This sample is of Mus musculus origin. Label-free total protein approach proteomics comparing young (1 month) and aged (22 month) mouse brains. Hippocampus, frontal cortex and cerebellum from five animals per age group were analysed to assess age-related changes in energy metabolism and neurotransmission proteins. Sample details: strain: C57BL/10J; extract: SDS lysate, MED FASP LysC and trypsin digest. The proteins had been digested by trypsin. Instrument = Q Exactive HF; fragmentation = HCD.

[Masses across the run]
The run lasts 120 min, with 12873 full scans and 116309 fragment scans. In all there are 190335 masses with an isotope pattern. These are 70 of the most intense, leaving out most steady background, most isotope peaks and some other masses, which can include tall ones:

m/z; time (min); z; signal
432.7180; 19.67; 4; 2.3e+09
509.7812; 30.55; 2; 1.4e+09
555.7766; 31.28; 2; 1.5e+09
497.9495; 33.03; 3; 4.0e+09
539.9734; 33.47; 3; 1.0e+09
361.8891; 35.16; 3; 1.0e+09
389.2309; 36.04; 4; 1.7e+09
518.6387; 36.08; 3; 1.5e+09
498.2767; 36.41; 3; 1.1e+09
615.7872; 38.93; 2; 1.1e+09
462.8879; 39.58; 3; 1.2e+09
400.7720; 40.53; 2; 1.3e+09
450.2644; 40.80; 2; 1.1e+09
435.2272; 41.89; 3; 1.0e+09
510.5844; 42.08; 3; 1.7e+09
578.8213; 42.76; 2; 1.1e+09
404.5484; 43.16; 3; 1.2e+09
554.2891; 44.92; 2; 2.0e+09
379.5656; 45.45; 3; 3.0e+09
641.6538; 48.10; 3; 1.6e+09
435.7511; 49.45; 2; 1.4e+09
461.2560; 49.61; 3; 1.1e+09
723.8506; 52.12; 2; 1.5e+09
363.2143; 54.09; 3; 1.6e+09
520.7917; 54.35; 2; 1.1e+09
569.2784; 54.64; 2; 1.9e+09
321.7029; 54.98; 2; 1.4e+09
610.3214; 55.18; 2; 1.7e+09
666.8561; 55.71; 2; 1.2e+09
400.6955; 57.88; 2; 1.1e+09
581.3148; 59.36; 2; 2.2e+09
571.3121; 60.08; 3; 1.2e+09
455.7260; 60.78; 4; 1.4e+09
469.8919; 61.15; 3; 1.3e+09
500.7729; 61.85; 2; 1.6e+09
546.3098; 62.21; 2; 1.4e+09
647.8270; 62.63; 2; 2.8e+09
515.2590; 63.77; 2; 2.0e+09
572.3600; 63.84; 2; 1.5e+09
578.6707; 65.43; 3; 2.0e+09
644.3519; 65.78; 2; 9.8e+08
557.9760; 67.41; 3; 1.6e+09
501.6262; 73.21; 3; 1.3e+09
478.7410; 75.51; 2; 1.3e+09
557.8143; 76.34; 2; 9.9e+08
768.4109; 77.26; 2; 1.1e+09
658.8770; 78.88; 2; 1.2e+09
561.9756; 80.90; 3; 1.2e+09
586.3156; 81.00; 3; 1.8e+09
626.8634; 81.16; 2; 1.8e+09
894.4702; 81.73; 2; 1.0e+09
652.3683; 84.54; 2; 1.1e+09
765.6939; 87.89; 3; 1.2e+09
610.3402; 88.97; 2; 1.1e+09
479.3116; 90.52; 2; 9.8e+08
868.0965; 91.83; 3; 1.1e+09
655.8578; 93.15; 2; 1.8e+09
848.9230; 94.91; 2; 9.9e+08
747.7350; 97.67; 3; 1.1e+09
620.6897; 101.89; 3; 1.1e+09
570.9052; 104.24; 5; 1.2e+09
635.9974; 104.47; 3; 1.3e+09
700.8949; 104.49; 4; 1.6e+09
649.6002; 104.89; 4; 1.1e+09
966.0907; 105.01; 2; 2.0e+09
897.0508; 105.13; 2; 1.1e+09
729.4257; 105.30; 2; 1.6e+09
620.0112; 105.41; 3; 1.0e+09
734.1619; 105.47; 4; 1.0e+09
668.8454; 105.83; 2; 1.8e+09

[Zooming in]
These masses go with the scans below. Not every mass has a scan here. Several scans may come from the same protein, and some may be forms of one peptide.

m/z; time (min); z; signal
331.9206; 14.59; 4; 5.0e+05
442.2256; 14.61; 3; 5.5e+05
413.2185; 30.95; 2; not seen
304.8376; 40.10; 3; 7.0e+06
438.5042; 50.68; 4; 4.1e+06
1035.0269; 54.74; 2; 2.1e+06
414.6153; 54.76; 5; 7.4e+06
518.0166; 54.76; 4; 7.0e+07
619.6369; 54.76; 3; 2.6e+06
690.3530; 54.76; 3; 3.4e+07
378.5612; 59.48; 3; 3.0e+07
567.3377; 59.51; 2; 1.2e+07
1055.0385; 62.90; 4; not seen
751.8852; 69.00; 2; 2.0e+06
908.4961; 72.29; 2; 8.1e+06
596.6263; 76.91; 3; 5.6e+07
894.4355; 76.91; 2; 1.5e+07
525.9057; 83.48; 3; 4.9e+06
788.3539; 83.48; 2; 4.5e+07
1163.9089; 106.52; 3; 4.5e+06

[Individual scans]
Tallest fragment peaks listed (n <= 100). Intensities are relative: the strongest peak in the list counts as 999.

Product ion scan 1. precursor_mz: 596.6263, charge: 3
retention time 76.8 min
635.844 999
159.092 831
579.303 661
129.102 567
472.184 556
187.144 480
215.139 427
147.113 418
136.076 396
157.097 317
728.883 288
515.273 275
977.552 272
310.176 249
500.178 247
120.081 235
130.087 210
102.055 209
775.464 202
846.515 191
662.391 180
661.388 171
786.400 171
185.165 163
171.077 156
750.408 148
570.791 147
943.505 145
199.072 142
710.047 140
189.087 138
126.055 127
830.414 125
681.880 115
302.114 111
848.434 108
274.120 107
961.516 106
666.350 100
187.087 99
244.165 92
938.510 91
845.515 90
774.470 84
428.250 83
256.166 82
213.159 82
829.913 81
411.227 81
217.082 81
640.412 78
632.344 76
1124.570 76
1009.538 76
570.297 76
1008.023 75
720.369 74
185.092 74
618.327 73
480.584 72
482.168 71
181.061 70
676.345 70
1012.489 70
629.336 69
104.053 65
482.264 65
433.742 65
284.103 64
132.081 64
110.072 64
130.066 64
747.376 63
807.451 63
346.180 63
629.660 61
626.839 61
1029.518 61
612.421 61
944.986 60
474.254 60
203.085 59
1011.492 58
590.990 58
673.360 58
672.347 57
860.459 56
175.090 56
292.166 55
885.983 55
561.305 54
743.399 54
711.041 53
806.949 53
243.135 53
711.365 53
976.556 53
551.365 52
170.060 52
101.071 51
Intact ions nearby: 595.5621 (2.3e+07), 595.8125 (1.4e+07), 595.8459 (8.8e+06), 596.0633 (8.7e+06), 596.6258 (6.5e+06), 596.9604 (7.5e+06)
Assignment: ESDWLQYRDLATYK
Probability correct: 99%
Protein: Amphiphysin (Amph, Q7TQF7)
Peak assignments: [(147.113, "y1"), (310.176, "y2"), (411.227, "y3"), (482.264, "y4"), (433.742, "y7 2+"), (515.273, "y8 2+"), (579.303, "y9 2+"), (635.844, "y10 2+"), (728.883, "y11 2+"), (786.400, "y12 2+"), (829.913, "y13 2+"), (217.082, "b2"), (129.102, "y1-H2O"), (130.087, "y1-NH3"), (292.166, "y2-H2O"), (570.297, "y9-H2O 2+"), (570.791, "y9-NH3 2+"), (626.839, "y10-H2O 2+"), (720.369, "y11-NH3 2+"), (199.072, "b2-H2O"), (500.178, "b4-H2O"), (102.055, "a1"), (189.087, "a2"), (274.120, "int DW-CO"), (302.114, "int DW"), (101.071, "imm. Q"), (136.076, "imm. Y"), (159.092, "imm. W"), (830.414, "y13 2+ isotope")]

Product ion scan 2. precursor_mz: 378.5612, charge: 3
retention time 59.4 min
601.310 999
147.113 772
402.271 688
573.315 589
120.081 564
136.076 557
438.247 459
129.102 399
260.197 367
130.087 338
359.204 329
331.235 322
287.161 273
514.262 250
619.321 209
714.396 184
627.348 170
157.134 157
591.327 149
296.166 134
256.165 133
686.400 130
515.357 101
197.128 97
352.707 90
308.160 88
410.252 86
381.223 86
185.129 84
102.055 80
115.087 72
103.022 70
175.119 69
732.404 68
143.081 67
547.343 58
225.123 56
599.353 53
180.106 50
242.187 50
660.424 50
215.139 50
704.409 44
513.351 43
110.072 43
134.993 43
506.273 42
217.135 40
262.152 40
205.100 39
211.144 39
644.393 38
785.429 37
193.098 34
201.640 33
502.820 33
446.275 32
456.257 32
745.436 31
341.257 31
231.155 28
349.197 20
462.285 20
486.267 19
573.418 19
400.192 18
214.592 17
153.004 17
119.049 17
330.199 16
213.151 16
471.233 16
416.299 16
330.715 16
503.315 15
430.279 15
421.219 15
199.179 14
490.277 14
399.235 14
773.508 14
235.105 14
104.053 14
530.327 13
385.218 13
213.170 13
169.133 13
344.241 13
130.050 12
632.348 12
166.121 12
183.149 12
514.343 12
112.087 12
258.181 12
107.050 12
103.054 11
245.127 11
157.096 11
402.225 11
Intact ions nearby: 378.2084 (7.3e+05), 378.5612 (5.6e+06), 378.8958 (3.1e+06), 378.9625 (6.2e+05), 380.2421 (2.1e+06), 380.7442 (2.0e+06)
Assignment: ELRGYLAAIK
Probability correct: 99%
Protein: Amphiphysin (Amph, Q7TQF7)
Peak assignments: [(147.113, "y1"), (260.197, "y2"), (331.235, "y3"), (166.121, "y3 2+"), (402.271, "y4"), (201.640, "y4 2+"), (515.357, "y5"), (258.181, "y5 2+"), (446.275, "y8 2+"), (502.820, "y9 2+"), (399.235, "b3"), (456.257, "b4"), (619.321, "b5"), (732.404, "b6"), (402.225, "b7 2+"), (129.102, "y1-H2O"), (130.087, "y1-NH3"), (242.187, "y2-H2O"), (225.123, "b2-H2O"), (381.223, "b3-H2O"), (438.247, "b4-H2O"), (601.310, "b5-H2O"), (714.396, "b6-H2O"), (785.429, "b7-H2O"), (102.055, "a1"), (215.139, "a2"), (591.327, "a5"), (704.409, "a6"), (115.087, "int AA-CO"), (143.081, "int AA"), (157.134, "int LA-CO"), (185.129, "int LA"), (256.165, "int LAA"), (490.277, "int LRGY"), (112.087, "imm. R-NH3"), (136.076, "imm. Y")]

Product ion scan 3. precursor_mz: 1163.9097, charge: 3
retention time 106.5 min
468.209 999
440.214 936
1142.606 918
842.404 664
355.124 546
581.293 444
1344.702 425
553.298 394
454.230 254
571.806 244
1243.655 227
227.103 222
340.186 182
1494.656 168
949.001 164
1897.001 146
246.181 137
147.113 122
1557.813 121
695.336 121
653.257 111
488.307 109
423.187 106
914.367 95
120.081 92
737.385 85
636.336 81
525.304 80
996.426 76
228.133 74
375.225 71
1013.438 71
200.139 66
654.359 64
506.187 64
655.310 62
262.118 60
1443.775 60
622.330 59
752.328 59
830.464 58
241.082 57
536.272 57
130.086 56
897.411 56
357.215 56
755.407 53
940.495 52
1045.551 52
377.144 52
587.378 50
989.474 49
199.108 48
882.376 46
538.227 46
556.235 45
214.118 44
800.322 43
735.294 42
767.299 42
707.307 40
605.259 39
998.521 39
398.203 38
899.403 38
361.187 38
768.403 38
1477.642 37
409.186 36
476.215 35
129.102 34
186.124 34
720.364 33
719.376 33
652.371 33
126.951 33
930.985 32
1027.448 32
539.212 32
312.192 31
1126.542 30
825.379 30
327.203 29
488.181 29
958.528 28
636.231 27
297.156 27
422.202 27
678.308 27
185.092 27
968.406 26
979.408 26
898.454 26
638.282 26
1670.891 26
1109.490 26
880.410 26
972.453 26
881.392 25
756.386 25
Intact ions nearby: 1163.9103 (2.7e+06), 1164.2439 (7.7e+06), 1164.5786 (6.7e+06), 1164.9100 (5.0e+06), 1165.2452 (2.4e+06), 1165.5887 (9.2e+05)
Assignment: (-17.03)-QENIINFFEDNFVPEINVTTPSQNEVLEVK
Probability correct: 99%
Protein: Amphiphysin (Amph, Q7TQF7)
Peak assignments: [(147.113, "y1"), (246.181, "y2"), (375.225, "y3"), (488.307, "y4"), (587.378, "y5"), (830.464, "y7"), (958.528, "y8"), (1045.551, "y9"), (1142.606, "y10"), (571.806, "y10 2+"), (1243.655, "y11"), (622.330, "y11 2+"), (1344.702, "y12"), (1443.775, "y13"), (1557.813, "y14"), (1670.891, "y15"), (1897.001, "y17"), (949.001, "y17 2+"), (241.082, "b2"), (355.124, "b3"), (468.209, "b4"), (581.293, "b5"), (695.336, "b6"), (842.404, "b7"), (989.474, "b8"), (1494.656, "b12"), (129.102, "y1-H2O"), (130.086, "y1-NH3"), (357.215, "y3-H2O"), (678.308, "b6-NH3"), (825.379, "b7-NH3"), (972.453, "b8-NH3"), (440.214, "a4"), (553.298, "a5"), (185.092, "int PS"), (186.124, "int NV-CO"), (199.108, "int TP"), (200.139, "int NI-CO"), (214.118, "int NV"), (227.103, "int PE"), (228.133, "int NI"), (262.118, "int NF"), (327.203, "int INV"), (340.186, "int PEI"), (361.187, "int NFV"), (377.144, "int DNF"), (409.186, "int NFF"), (454.230, "int PEIN"), (476.215, "int DNFV"), (506.187, "int FEDN"), (538.227, "int NFFE"), (539.212, "int FFED"), (556.235, "int PSQNE"), (120.081, "imm. F")]

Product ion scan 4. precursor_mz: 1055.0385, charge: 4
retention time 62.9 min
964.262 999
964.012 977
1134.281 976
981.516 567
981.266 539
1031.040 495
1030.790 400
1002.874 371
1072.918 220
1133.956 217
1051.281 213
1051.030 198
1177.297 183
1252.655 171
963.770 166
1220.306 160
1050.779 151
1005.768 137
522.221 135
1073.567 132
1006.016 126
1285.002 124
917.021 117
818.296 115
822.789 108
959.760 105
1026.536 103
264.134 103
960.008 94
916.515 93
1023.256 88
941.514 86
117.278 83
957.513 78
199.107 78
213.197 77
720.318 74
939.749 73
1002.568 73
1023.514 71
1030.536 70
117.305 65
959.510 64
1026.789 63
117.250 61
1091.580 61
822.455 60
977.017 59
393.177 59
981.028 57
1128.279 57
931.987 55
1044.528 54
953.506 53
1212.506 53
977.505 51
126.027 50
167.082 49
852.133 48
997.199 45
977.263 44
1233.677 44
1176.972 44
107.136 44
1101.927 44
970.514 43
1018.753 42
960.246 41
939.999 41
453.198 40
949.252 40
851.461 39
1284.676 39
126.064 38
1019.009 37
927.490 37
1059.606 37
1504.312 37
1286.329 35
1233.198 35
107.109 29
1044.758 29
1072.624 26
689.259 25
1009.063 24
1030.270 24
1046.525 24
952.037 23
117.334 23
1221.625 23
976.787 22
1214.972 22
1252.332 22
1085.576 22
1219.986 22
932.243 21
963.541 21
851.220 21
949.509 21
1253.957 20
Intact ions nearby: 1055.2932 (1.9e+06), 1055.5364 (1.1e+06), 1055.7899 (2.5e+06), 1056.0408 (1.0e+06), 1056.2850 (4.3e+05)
Assignment: TPS(+79.97)PPEEPSPLPSPTASPNHTLAPASPAPVRPRSPSQTRK
Probability correct: 55%
Protein: Amphiphysin (Amph, Q7TQF7), if the peptide is right
Peak assignments: [(916.515, "y17 2+"), (952.037, "y18 2+"), (1233.198, "y23 2+"), (822.455, "y23 3+"), (851.461, "y24 3+"), (1133.956, "y33 3+"), (1176.972, "y34 3+"), (1219.986, "y35 3+"), (1252.332, "y36 3+"), (1284.676, "y37 3+"), (199.107, "b2"), (689.259, "b6"), (818.296, "b7"), (1212.506, "b11"), (941.514, "y8-H2O"), (720.318, "b7-H3PO4"), (1030.536, "p-H3PO4 4+"), (1050.779, "p-NH3 4+"), (822.789, "y23 3+ isotope"), (917.021, "y17 2+ isotope"), (1051.030, "p-NH3 4+ isotope"), (1051.281, "p-NH3 4+ 2nd isotope"), (1285.002, "y37 3+ isotope")]

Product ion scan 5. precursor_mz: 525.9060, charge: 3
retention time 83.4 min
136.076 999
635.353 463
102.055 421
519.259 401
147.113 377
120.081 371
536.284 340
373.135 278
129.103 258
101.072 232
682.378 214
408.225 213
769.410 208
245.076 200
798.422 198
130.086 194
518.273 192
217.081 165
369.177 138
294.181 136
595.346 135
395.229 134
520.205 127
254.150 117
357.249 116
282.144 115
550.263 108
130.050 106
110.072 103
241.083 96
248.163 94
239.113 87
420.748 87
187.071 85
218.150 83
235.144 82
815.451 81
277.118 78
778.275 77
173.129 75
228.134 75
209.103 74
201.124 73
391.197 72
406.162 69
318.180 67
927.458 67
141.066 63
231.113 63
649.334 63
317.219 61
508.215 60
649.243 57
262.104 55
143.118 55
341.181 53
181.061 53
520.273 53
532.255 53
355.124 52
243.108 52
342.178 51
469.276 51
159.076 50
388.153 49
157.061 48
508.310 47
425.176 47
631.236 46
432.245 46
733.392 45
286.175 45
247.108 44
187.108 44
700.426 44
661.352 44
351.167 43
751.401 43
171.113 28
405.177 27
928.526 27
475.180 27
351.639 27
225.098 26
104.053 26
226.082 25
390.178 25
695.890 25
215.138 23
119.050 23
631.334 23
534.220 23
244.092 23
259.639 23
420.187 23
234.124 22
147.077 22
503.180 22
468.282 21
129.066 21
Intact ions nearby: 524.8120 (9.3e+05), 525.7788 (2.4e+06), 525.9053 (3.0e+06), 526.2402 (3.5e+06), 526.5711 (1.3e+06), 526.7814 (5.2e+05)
Assignment: DEQFEEYVQNFK
Probability correct: 99%
Protein: Amphiphysin (Amph, Q7TQF7)
Peak assignments: [(147.113, "y1"), (294.181, "y2"), (408.225, "y3"), (536.284, "y4"), (635.353, "y5"), (318.180, "y5 2+"), (798.422, "y6"), (927.458, "y7"), (245.076, "b2"), (373.135, "b3"), (520.205, "b4"), (649.243, "b5"), (129.103, "y1-H2O"), (130.086, "y1-NH3"), (391.197, "y3-NH3"), (518.273, "y4-H2O"), (519.259, "y4-NH3"), (355.124, "b3-H2O"), (503.180, "b4-NH3"), (631.236, "b5-H2O"), (217.081, "a2"), (228.134, "int VQ"), (243.108, "int QN"), (277.118, "int FE"), (342.178, "int VQN"), (388.153, "int FEE-H2O"), (390.178, "int QNF"), (405.177, "int EQF"), (406.162, "int FEE"), (534.220, "int EQFE"), (101.072, "imm. Q"), (102.055, "imm. E"), (120.081, "imm. F"), (136.076, "imm. Y")]
Apparently also in the isolation window: HTPDVVLDTLEPLK/3 at m/z 526.29, with b2 239.113, y3 357.249, b5 550.263, b6 649.334, y6 700.426, y7 815.451

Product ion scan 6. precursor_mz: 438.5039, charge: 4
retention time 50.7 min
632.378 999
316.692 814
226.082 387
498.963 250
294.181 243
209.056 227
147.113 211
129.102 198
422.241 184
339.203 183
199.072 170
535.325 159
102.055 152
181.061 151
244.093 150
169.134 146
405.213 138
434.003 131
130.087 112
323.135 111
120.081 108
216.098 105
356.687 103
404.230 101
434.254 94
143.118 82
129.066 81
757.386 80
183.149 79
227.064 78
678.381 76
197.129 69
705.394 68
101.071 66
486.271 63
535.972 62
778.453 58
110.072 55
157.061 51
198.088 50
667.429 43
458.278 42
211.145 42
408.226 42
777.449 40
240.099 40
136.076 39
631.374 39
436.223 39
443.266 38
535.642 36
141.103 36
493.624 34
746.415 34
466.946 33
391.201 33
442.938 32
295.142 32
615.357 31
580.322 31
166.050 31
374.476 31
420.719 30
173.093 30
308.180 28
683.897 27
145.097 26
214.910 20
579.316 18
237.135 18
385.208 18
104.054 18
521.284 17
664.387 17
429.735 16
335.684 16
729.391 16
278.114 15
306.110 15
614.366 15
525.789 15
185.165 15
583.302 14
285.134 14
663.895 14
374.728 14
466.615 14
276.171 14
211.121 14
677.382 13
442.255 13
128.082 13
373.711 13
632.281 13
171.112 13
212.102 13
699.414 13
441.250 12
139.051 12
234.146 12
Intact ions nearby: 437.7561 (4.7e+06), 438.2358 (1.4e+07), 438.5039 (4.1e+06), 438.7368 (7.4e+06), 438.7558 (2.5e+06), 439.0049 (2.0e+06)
Assignment: QQPAPRLTLRDLQSK
Probability correct: 90%
Protein: ADP-ribosylation factor-binding protein GGA1 (Gga1, Q8R0H9)
Peak assignments: [(147.113, "y1"), (234.146, "y2"), (746.415, "y6"), (373.711, "y6 2+"), (663.895, "y11 2+"), (442.938, "y11 3+"), (699.414, "y12 2+"), (466.615, "y12 3+"), (498.963, "y13 3+"), (374.476, "y13 4+"), (129.102, "y1-H2O"), (130.087, "y1-NH3"), (173.093, "y3-NH3 2+"), (729.391, "y6-NH3"), (240.099, "b2-NH3"), (101.071, "a1"), (434.003, "p-H2O 4+"), (434.254, "p-NH3 4+"), (374.728, "y13 4+ isotope")]

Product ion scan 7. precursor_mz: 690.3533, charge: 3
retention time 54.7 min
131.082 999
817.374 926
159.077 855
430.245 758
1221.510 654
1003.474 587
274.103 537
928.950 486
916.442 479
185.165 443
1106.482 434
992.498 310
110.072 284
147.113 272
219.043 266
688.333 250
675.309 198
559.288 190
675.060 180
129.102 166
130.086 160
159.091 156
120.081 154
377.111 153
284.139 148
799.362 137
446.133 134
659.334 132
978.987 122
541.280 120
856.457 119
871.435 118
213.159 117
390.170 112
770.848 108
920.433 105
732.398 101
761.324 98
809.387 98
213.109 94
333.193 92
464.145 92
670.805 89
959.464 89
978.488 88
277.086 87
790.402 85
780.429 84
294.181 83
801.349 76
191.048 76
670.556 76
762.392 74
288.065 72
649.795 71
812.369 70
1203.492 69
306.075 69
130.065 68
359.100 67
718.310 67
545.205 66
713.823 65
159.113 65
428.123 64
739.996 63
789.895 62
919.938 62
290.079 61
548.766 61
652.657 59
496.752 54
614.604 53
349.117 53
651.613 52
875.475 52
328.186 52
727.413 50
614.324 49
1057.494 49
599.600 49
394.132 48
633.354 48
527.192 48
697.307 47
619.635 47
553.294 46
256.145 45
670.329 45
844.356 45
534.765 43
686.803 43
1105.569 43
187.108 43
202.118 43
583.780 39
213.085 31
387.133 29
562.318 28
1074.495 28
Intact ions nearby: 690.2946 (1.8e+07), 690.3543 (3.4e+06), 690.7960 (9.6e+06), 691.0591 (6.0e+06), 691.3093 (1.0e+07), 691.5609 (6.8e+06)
Assignment: LVDYDSARHHLEALQSSK
Probability correct: 99%
Protein: Amphiphysin (Amph, Q7TQF7)
Peak assignments: [(147.113, "y1"), (562.318, "y5"), (633.354, "y6"), (762.392, "y7"), (875.475, "y8"), (732.398, "y13 2+"), (789.895, "y14 2+"), (871.435, "y15 2+"), (928.950, "y16 2+"), (619.635, "y16 3+"), (978.488, "y17 2+"), (652.657, "y17 3+"), (213.159, "b2"), (328.186, "b3"), (920.433, "b8"), (1057.494, "b9"), (129.102, "y1-H2O"), (130.086, "y1-NH3"), (919.938, "y16-H2O 2+"), (675.309, "b6-H2O"), (185.165, "a2"), (110.072, "imm. H"), (790.402, "y14 2+ isotope"), (978.987, "y17 2+ isotope")]
Apparently also in the isolation window: SADCSVEEEPWK/2 at m/z 690.29, with b2 159.077, b3 274.103, y2 333.193, b4 377.111, y3 430.245, b5 464.145, y4 559.288, y6 817.374, y7 916.442, y8 1003.474, y9 1106.482, y10 1221.510

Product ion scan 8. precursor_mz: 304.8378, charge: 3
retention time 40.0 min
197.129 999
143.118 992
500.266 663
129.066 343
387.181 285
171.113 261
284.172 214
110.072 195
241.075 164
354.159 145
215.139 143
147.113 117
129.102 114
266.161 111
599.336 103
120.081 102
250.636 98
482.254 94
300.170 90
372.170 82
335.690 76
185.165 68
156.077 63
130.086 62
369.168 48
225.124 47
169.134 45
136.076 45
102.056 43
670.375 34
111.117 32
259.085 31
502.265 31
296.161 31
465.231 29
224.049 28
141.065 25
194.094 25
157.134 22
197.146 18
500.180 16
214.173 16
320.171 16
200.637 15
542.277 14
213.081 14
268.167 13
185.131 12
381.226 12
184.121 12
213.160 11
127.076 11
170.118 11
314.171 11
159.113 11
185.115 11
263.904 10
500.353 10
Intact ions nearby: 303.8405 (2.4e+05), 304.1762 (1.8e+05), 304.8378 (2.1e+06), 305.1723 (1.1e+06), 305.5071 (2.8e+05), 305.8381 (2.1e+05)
Assignment: EIAVLCHK
Probability correct: 99%
Protein: Amphiphysin (Amph, Q7TQF7)
Peak assignments: [(147.113, "y1"), (284.172, "y2"), (387.181, "y3"), (194.094, "y3 2+"), (500.266, "y4"), (250.636, "y4 2+"), (599.336, "y5"), (300.170, "y5 2+"), (670.375, "y6"), (335.690, "y6 2+"), (314.171, "b3"), (129.102, "y1-H2O"), (130.086, "y1-NH3"), (266.161, "y2-H2O"), (369.168, "y3-H2O"), (482.254, "y4-H2O"), (225.124, "b2-H2O"), (296.161, "b3-H2O"), (102.056, "a1"), (215.139, "a2"), (354.159, "int LCH"), (110.072, "imm. H")]

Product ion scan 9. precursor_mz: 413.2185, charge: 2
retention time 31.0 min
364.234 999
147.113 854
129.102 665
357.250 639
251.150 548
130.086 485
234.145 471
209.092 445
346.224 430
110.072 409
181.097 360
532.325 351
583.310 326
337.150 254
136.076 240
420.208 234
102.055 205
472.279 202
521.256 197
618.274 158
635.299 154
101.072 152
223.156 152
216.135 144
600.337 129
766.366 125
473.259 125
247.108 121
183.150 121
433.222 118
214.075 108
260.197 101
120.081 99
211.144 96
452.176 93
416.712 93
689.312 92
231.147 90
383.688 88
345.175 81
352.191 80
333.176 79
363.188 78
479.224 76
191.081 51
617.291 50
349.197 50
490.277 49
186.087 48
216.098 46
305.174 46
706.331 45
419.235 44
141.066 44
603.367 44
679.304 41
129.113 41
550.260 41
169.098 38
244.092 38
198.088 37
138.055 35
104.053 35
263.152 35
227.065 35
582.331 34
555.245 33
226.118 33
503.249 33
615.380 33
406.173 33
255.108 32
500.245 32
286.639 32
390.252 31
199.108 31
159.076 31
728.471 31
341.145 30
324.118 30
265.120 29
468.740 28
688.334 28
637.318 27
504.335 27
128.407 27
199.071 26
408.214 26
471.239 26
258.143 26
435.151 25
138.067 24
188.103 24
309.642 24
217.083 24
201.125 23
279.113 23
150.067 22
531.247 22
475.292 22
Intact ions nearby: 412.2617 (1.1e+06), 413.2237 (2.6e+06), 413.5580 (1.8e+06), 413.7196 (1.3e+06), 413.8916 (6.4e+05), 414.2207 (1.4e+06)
Assignment: no confident match
Seems to contain ions of: HLIPAANTGESK/3 at m/z 413.22, with y1 147.113, y2 234.145, b2 251.150, y3 363.188, b3 364.234, y4 420.208, y5 521.256, b5 532.325, y6 635.299

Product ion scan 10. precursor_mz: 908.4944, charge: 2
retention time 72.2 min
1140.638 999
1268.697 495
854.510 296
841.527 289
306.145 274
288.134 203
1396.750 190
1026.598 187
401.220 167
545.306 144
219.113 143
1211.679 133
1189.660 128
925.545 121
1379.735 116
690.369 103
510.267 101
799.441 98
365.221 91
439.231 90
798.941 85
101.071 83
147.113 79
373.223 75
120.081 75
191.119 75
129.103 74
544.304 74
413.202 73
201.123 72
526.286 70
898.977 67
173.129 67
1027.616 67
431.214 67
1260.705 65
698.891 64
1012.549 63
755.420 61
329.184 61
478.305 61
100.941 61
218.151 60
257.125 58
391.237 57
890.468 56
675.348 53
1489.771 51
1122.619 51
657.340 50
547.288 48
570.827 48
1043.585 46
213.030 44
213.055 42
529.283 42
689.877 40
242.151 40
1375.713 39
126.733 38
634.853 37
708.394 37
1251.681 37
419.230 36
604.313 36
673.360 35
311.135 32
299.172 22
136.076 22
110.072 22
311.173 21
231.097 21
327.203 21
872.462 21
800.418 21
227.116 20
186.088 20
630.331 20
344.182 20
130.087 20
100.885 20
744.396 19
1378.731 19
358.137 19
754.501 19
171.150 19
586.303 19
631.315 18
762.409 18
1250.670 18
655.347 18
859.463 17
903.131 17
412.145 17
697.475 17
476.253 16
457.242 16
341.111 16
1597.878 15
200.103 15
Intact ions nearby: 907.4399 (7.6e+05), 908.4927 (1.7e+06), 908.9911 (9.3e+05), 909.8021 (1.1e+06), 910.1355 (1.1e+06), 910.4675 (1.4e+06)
Assignment: AFSIQGAPSDSGPLRIAK isolated at M+1
Probability correct: 99%
Protein: Amphiphysin (Amph, Q7TQF7)
Peak assignments: [(147.113, "y1"), (218.151, "y2"), (697.475, "y6"), (754.501, "y7"), (841.527, "y8"), (1043.585, "y10"), (1140.638, "y11"), (570.827, "y11 2+"), (1211.679, "y12"), (1268.697, "y13"), (634.853, "y13 2+"), (1396.750, "y14"), (755.420, "y15 2+"), (798.941, "y16 2+"), (219.113, "b2"), (306.145, "b3"), (419.230, "b4"), (547.288, "b5"), (604.313, "b6"), (675.348, "b7"), (129.103, "y1-H2O"), (130.087, "y1-NH3"), (201.123, "y2-NH3"), (1122.619, "y11-H2O"), (1251.681, "y13-NH3"), (1379.735, "y14-NH3"), (689.877, "y14-H2O 2+"), (690.369, "y14-NH3 2+"), (288.134, "b3-H2O"), (401.220, "b4-H2O"), (529.283, "b5-H2O"), (586.303, "b6-H2O"), (657.340, "b7-H2O"), (191.119, "a2"), (391.237, "a4"), (186.088, "int QG"), (242.151, "int IQ"), (257.125, "int QGA"), (299.172, "int IQG"), (311.173, "int SIQ-H2O"), (329.184, "int SIQ"), (476.253, "int FSIQ"), (101.071, "imm. Q"), (120.081, "imm. F"), (799.441, "y16 2+ isotope")]

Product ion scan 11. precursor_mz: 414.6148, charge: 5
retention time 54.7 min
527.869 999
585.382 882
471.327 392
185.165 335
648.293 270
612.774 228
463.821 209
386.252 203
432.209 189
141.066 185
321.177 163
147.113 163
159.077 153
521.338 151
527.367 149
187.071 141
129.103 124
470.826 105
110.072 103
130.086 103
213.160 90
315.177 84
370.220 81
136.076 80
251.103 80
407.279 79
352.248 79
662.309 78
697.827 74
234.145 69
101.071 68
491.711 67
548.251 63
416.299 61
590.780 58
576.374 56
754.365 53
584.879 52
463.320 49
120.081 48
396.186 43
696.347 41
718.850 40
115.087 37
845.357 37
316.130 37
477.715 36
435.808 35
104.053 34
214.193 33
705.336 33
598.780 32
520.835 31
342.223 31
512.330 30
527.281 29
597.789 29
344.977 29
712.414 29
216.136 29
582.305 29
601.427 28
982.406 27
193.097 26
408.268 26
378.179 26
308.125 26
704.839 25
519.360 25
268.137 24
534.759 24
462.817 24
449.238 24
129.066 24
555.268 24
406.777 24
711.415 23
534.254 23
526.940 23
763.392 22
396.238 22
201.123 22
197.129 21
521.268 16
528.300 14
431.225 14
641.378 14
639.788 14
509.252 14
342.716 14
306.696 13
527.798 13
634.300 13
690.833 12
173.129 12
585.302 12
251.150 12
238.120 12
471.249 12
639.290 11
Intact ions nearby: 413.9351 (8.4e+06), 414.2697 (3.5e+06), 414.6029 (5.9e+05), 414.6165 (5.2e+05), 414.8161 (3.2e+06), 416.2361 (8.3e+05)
Assignment: LVDYDSARHHLEALQSSK
Probability correct: 99%
Protein: Amphiphysin (Amph, Q7TQF7)
Peak assignments: [(147.113, "y1"), (234.145, "y2"), (321.177, "y3"), (449.238, "y4"), (526.940, "y14 3+"), (213.160, "b2"), (597.789, "b10 2+"), (718.850, "b12 2+"), (754.365, "b13 2+"), (129.103, "y1-H2O"), (130.086, "y1-NH3"), (216.136, "y2-H2O"), (431.225, "y4-H2O"), (432.209, "y4-NH3"), (185.165, "a2"), (101.071, "imm. Q"), (110.072, "imm. H"), (136.076, "imm. Y")]

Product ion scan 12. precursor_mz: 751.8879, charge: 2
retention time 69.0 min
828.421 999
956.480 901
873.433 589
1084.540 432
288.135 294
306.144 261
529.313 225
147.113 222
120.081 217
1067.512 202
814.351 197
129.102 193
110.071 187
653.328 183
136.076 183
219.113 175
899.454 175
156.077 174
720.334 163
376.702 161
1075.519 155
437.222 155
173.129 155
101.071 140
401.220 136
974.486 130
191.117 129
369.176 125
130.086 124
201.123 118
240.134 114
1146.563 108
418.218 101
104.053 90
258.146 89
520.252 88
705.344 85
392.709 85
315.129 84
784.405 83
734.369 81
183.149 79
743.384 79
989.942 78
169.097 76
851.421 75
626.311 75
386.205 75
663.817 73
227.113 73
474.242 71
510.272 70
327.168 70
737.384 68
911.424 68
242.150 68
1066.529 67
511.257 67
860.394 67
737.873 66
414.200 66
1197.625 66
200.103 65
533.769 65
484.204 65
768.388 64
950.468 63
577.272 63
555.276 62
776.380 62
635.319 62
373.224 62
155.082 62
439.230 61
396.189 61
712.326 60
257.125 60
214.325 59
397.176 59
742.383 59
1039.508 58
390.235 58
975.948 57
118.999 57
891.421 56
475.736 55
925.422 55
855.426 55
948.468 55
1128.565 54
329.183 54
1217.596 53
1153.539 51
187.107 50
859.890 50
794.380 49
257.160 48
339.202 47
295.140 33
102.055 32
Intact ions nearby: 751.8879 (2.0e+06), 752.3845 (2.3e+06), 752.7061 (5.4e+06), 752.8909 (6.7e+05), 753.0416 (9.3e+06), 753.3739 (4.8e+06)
Assignment: AFSIQGAPSDSGPLR
Probability correct: 99%
Protein: Amphiphysin (Amph, Q7TQF7)
Peak assignments: [(529.313, "y5"), (828.421, "y8"), (899.454, "y9"), (956.480, "y10"), (1084.540, "y11"), (1197.625, "y12"), (219.113, "b2"), (306.144, "b3"), (1066.529, "y11-H2O"), (1067.512, "y11-NH3"), (533.769, "y11-H2O 2+"), (288.135, "b3-H2O"), (401.220, "b4-H2O"), (191.117, "a2"), (257.125, "int QGA"), (329.183, "int SIQ"), (386.205, "int SIQG"), (101.071, "imm. Q"), (120.081, "imm. F")]
Apparently also in the isolation window: QADVPAAVTDAAATTPAAEDAATK/3 at m/z 752.71, with y1 147.113, b2 200.103, b3 315.129, y4 390.235, b4 414.200, b7 653.328, y7 705.344, y8 776.380, y9 873.433, y10 974.486, b11 1039.508, y12 1146.563, y13 1217.596

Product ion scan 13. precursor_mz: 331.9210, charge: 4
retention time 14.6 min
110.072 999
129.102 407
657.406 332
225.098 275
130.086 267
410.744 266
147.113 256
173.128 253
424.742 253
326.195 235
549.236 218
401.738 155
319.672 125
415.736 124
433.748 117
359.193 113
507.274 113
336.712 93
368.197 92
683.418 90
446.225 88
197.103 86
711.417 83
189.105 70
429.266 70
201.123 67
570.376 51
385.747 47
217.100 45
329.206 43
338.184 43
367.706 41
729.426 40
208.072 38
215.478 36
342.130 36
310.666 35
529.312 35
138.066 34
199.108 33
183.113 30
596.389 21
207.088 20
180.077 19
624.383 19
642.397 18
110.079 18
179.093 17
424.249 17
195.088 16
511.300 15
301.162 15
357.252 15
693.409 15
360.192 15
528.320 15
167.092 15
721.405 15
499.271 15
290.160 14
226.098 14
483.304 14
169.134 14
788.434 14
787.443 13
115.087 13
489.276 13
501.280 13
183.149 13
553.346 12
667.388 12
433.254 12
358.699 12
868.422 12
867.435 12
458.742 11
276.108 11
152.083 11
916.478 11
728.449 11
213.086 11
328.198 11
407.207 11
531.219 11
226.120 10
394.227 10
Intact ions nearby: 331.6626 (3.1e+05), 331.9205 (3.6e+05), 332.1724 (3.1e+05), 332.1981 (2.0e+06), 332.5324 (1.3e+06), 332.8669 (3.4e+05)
Assignment: SSHPEDLRAANK
Probability correct: 90%
Protein: ADP-ribosylation factor-binding protein GGA1 (Gga1, Q8R0H9)
Peak assignments: [(147.113, "y1"), (336.712, "y6 2+"), (787.443, "y7"), (394.227, "y7 2+"), (916.478, "y8"), (458.742, "y8 2+"), (507.274, "y9 2+"), (129.102, "y1-H2O"), (130.086, "y1-NH3"), (328.198, "y6-NH3 2+"), (342.130, "int PED"), (110.072, "imm. H")]

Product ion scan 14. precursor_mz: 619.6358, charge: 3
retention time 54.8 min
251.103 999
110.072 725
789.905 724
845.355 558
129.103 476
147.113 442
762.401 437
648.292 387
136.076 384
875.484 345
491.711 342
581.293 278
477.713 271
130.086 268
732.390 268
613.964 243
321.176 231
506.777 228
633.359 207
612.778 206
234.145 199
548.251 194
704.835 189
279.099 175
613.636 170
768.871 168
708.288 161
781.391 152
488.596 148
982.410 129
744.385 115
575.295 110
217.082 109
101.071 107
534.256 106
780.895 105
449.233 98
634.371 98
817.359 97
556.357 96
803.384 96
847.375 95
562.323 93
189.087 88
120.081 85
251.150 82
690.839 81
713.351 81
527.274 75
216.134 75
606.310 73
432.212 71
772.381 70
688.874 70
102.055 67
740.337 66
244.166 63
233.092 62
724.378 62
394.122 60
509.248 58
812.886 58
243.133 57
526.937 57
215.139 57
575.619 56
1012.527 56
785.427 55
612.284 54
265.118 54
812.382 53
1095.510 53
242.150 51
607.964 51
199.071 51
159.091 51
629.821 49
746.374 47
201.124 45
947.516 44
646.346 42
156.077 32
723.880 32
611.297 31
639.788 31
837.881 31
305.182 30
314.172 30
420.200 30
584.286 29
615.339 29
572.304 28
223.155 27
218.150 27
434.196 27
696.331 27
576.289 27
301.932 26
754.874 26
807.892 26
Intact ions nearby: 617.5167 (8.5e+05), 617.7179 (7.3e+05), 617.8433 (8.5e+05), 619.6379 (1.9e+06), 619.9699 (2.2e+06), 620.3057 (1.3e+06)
Relative to scan 11, this peptide measures about 212.15 Da lighter. The two peak together, so the shorter may have broken off the longer in the ion source. The peaks in common include scan 11's y1, y2, y3, y4 and y14 3+. Moved by the same mass, divided by the ion's charge: that scan's b10 2+ to 491.711 (b8 2+ here), b12 2+ to 612.778 (b10 2+ here), b13 2+ to 648.292 (b11 2+ here).
Assignment: DYDSARHHLEALQSSK
Probability correct: 99%
Protein: Amphiphysin (Amph, Q7TQF7)
Peak assignments: [(147.113, "y1"), (234.145, "y2"), (321.176, "y3"), (449.233, "y4"), (562.323, "y5"), (633.359, "y6"), (762.401, "y7"), (875.484, "y8"), (506.777, "y9 2+"), (688.874, "y12 2+"), (732.390, "y13 2+"), (488.596, "y13 3+"), (789.905, "y14 2+"), (526.937, "y14 3+"), (581.293, "y15 3+"), (279.099, "b2"), (394.122, "b3"), (708.288, "b6"), (845.355, "b7"), (982.410, "b8"), (491.711, "b8 2+"), (1095.510, "b9"), (548.251, "b9 2+"), (612.778, "b10 2+"), (648.292, "b11 2+"), (704.835, "b12 2+"), (768.871, "b13 2+"), (812.382, "b14 2+"), (129.103, "y1-H2O"), (130.086, "y1-NH3"), (216.134, "y2-H2O"), (432.212, "y4-NH3"), (615.339, "y6-H2O"), (744.385, "y7-H2O"), (723.880, "y13-NH3 2+"), (780.895, "y14-H2O 2+"), (781.391, "y14-NH3 2+"), (639.788, "b11-NH3 2+"), (696.331, "b12-NH3 2+"), (803.384, "b14-H2O 2+"), (847.375, "b15-NH3 2+"), (251.103, "a2"), (817.359, "a7"), (613.636, "p-H2O 3+"), (613.964, "p-NH3 3+"), (215.139, "int LE-CO"), (223.155, "int HL-CO"), (242.150, "int LQ"), (243.133, "int LE"), (251.150, "int HL"), (314.172, "int LEA"), (101.071, "imm. Q"), (102.055, "imm. E"), (110.072, "imm. H"), (136.076, "imm. Y"), (527.274, "y14 3+ isotope"), (812.886, "b14 2+ isotope")]

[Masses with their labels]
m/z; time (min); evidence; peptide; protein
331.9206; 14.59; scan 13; SSHPEDLRAANK; Gga1
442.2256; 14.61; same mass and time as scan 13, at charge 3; SSHPEDLRAANK; Gga1
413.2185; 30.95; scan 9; unknown; -
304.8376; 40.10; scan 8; EIAVLCHK; Amph
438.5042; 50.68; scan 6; QQPAPRLTLRDLQSK; Gga1
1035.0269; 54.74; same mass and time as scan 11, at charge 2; LVDYDSARHHLEALQSSK; Amph
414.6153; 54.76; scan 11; LVDYDSARHHLEALQSSK; Amph
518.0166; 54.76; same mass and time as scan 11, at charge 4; LVDYDSARHHLEALQSSK; Amph
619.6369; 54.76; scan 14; DYDSARHHLEALQSSK; Amph
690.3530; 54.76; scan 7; LVDYDSARHHLEALQSSK; Amph
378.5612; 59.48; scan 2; ELRGYLAAIK; Amph
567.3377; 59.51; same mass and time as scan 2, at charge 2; ELRGYLAAIK; Amph
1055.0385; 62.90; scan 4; TPS(+79.97)PPEEPSPLPSPTASPNHTLAPASPAPVRPRSPSQTRK (uncertain); Amph, if the peptide is right
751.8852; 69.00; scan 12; AFSIQGAPSDSGPLR; Amph
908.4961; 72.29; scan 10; AFSIQGAPSDSGPLRIAK isolated at M+1; Amph
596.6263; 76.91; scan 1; ESDWLQYRDLATYK; Amph
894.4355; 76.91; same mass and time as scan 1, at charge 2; ESDWLQYRDLATYK; Amph
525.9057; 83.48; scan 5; DEQFEEYVQNFK; Amph
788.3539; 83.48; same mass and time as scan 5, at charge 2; DEQFEEYVQNFK; Amph
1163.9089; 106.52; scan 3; (-17.03)-QENIINFFEDNFVPEINVTTPSQNEVLEVK; Amph

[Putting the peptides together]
- Scans 1, 2, 3, 5, 7, 8, 10, 11, 12 and 14: 9 peptides of Amphiphysin (Amph, Q7TQF7). These scans cover residues 36-47, 59-68, 142-159, 219-226, 242-259, 317-346 and 661-674 of its 686 residues. Scan 4 may belong here too.
- Scans 6 and 13: 2 peptides of ADP-ribosylation factor-binding protein GGA1 (Gga1, Q8R0H9). These scans cover residues 184-195 and 446-460 of its 635 residues.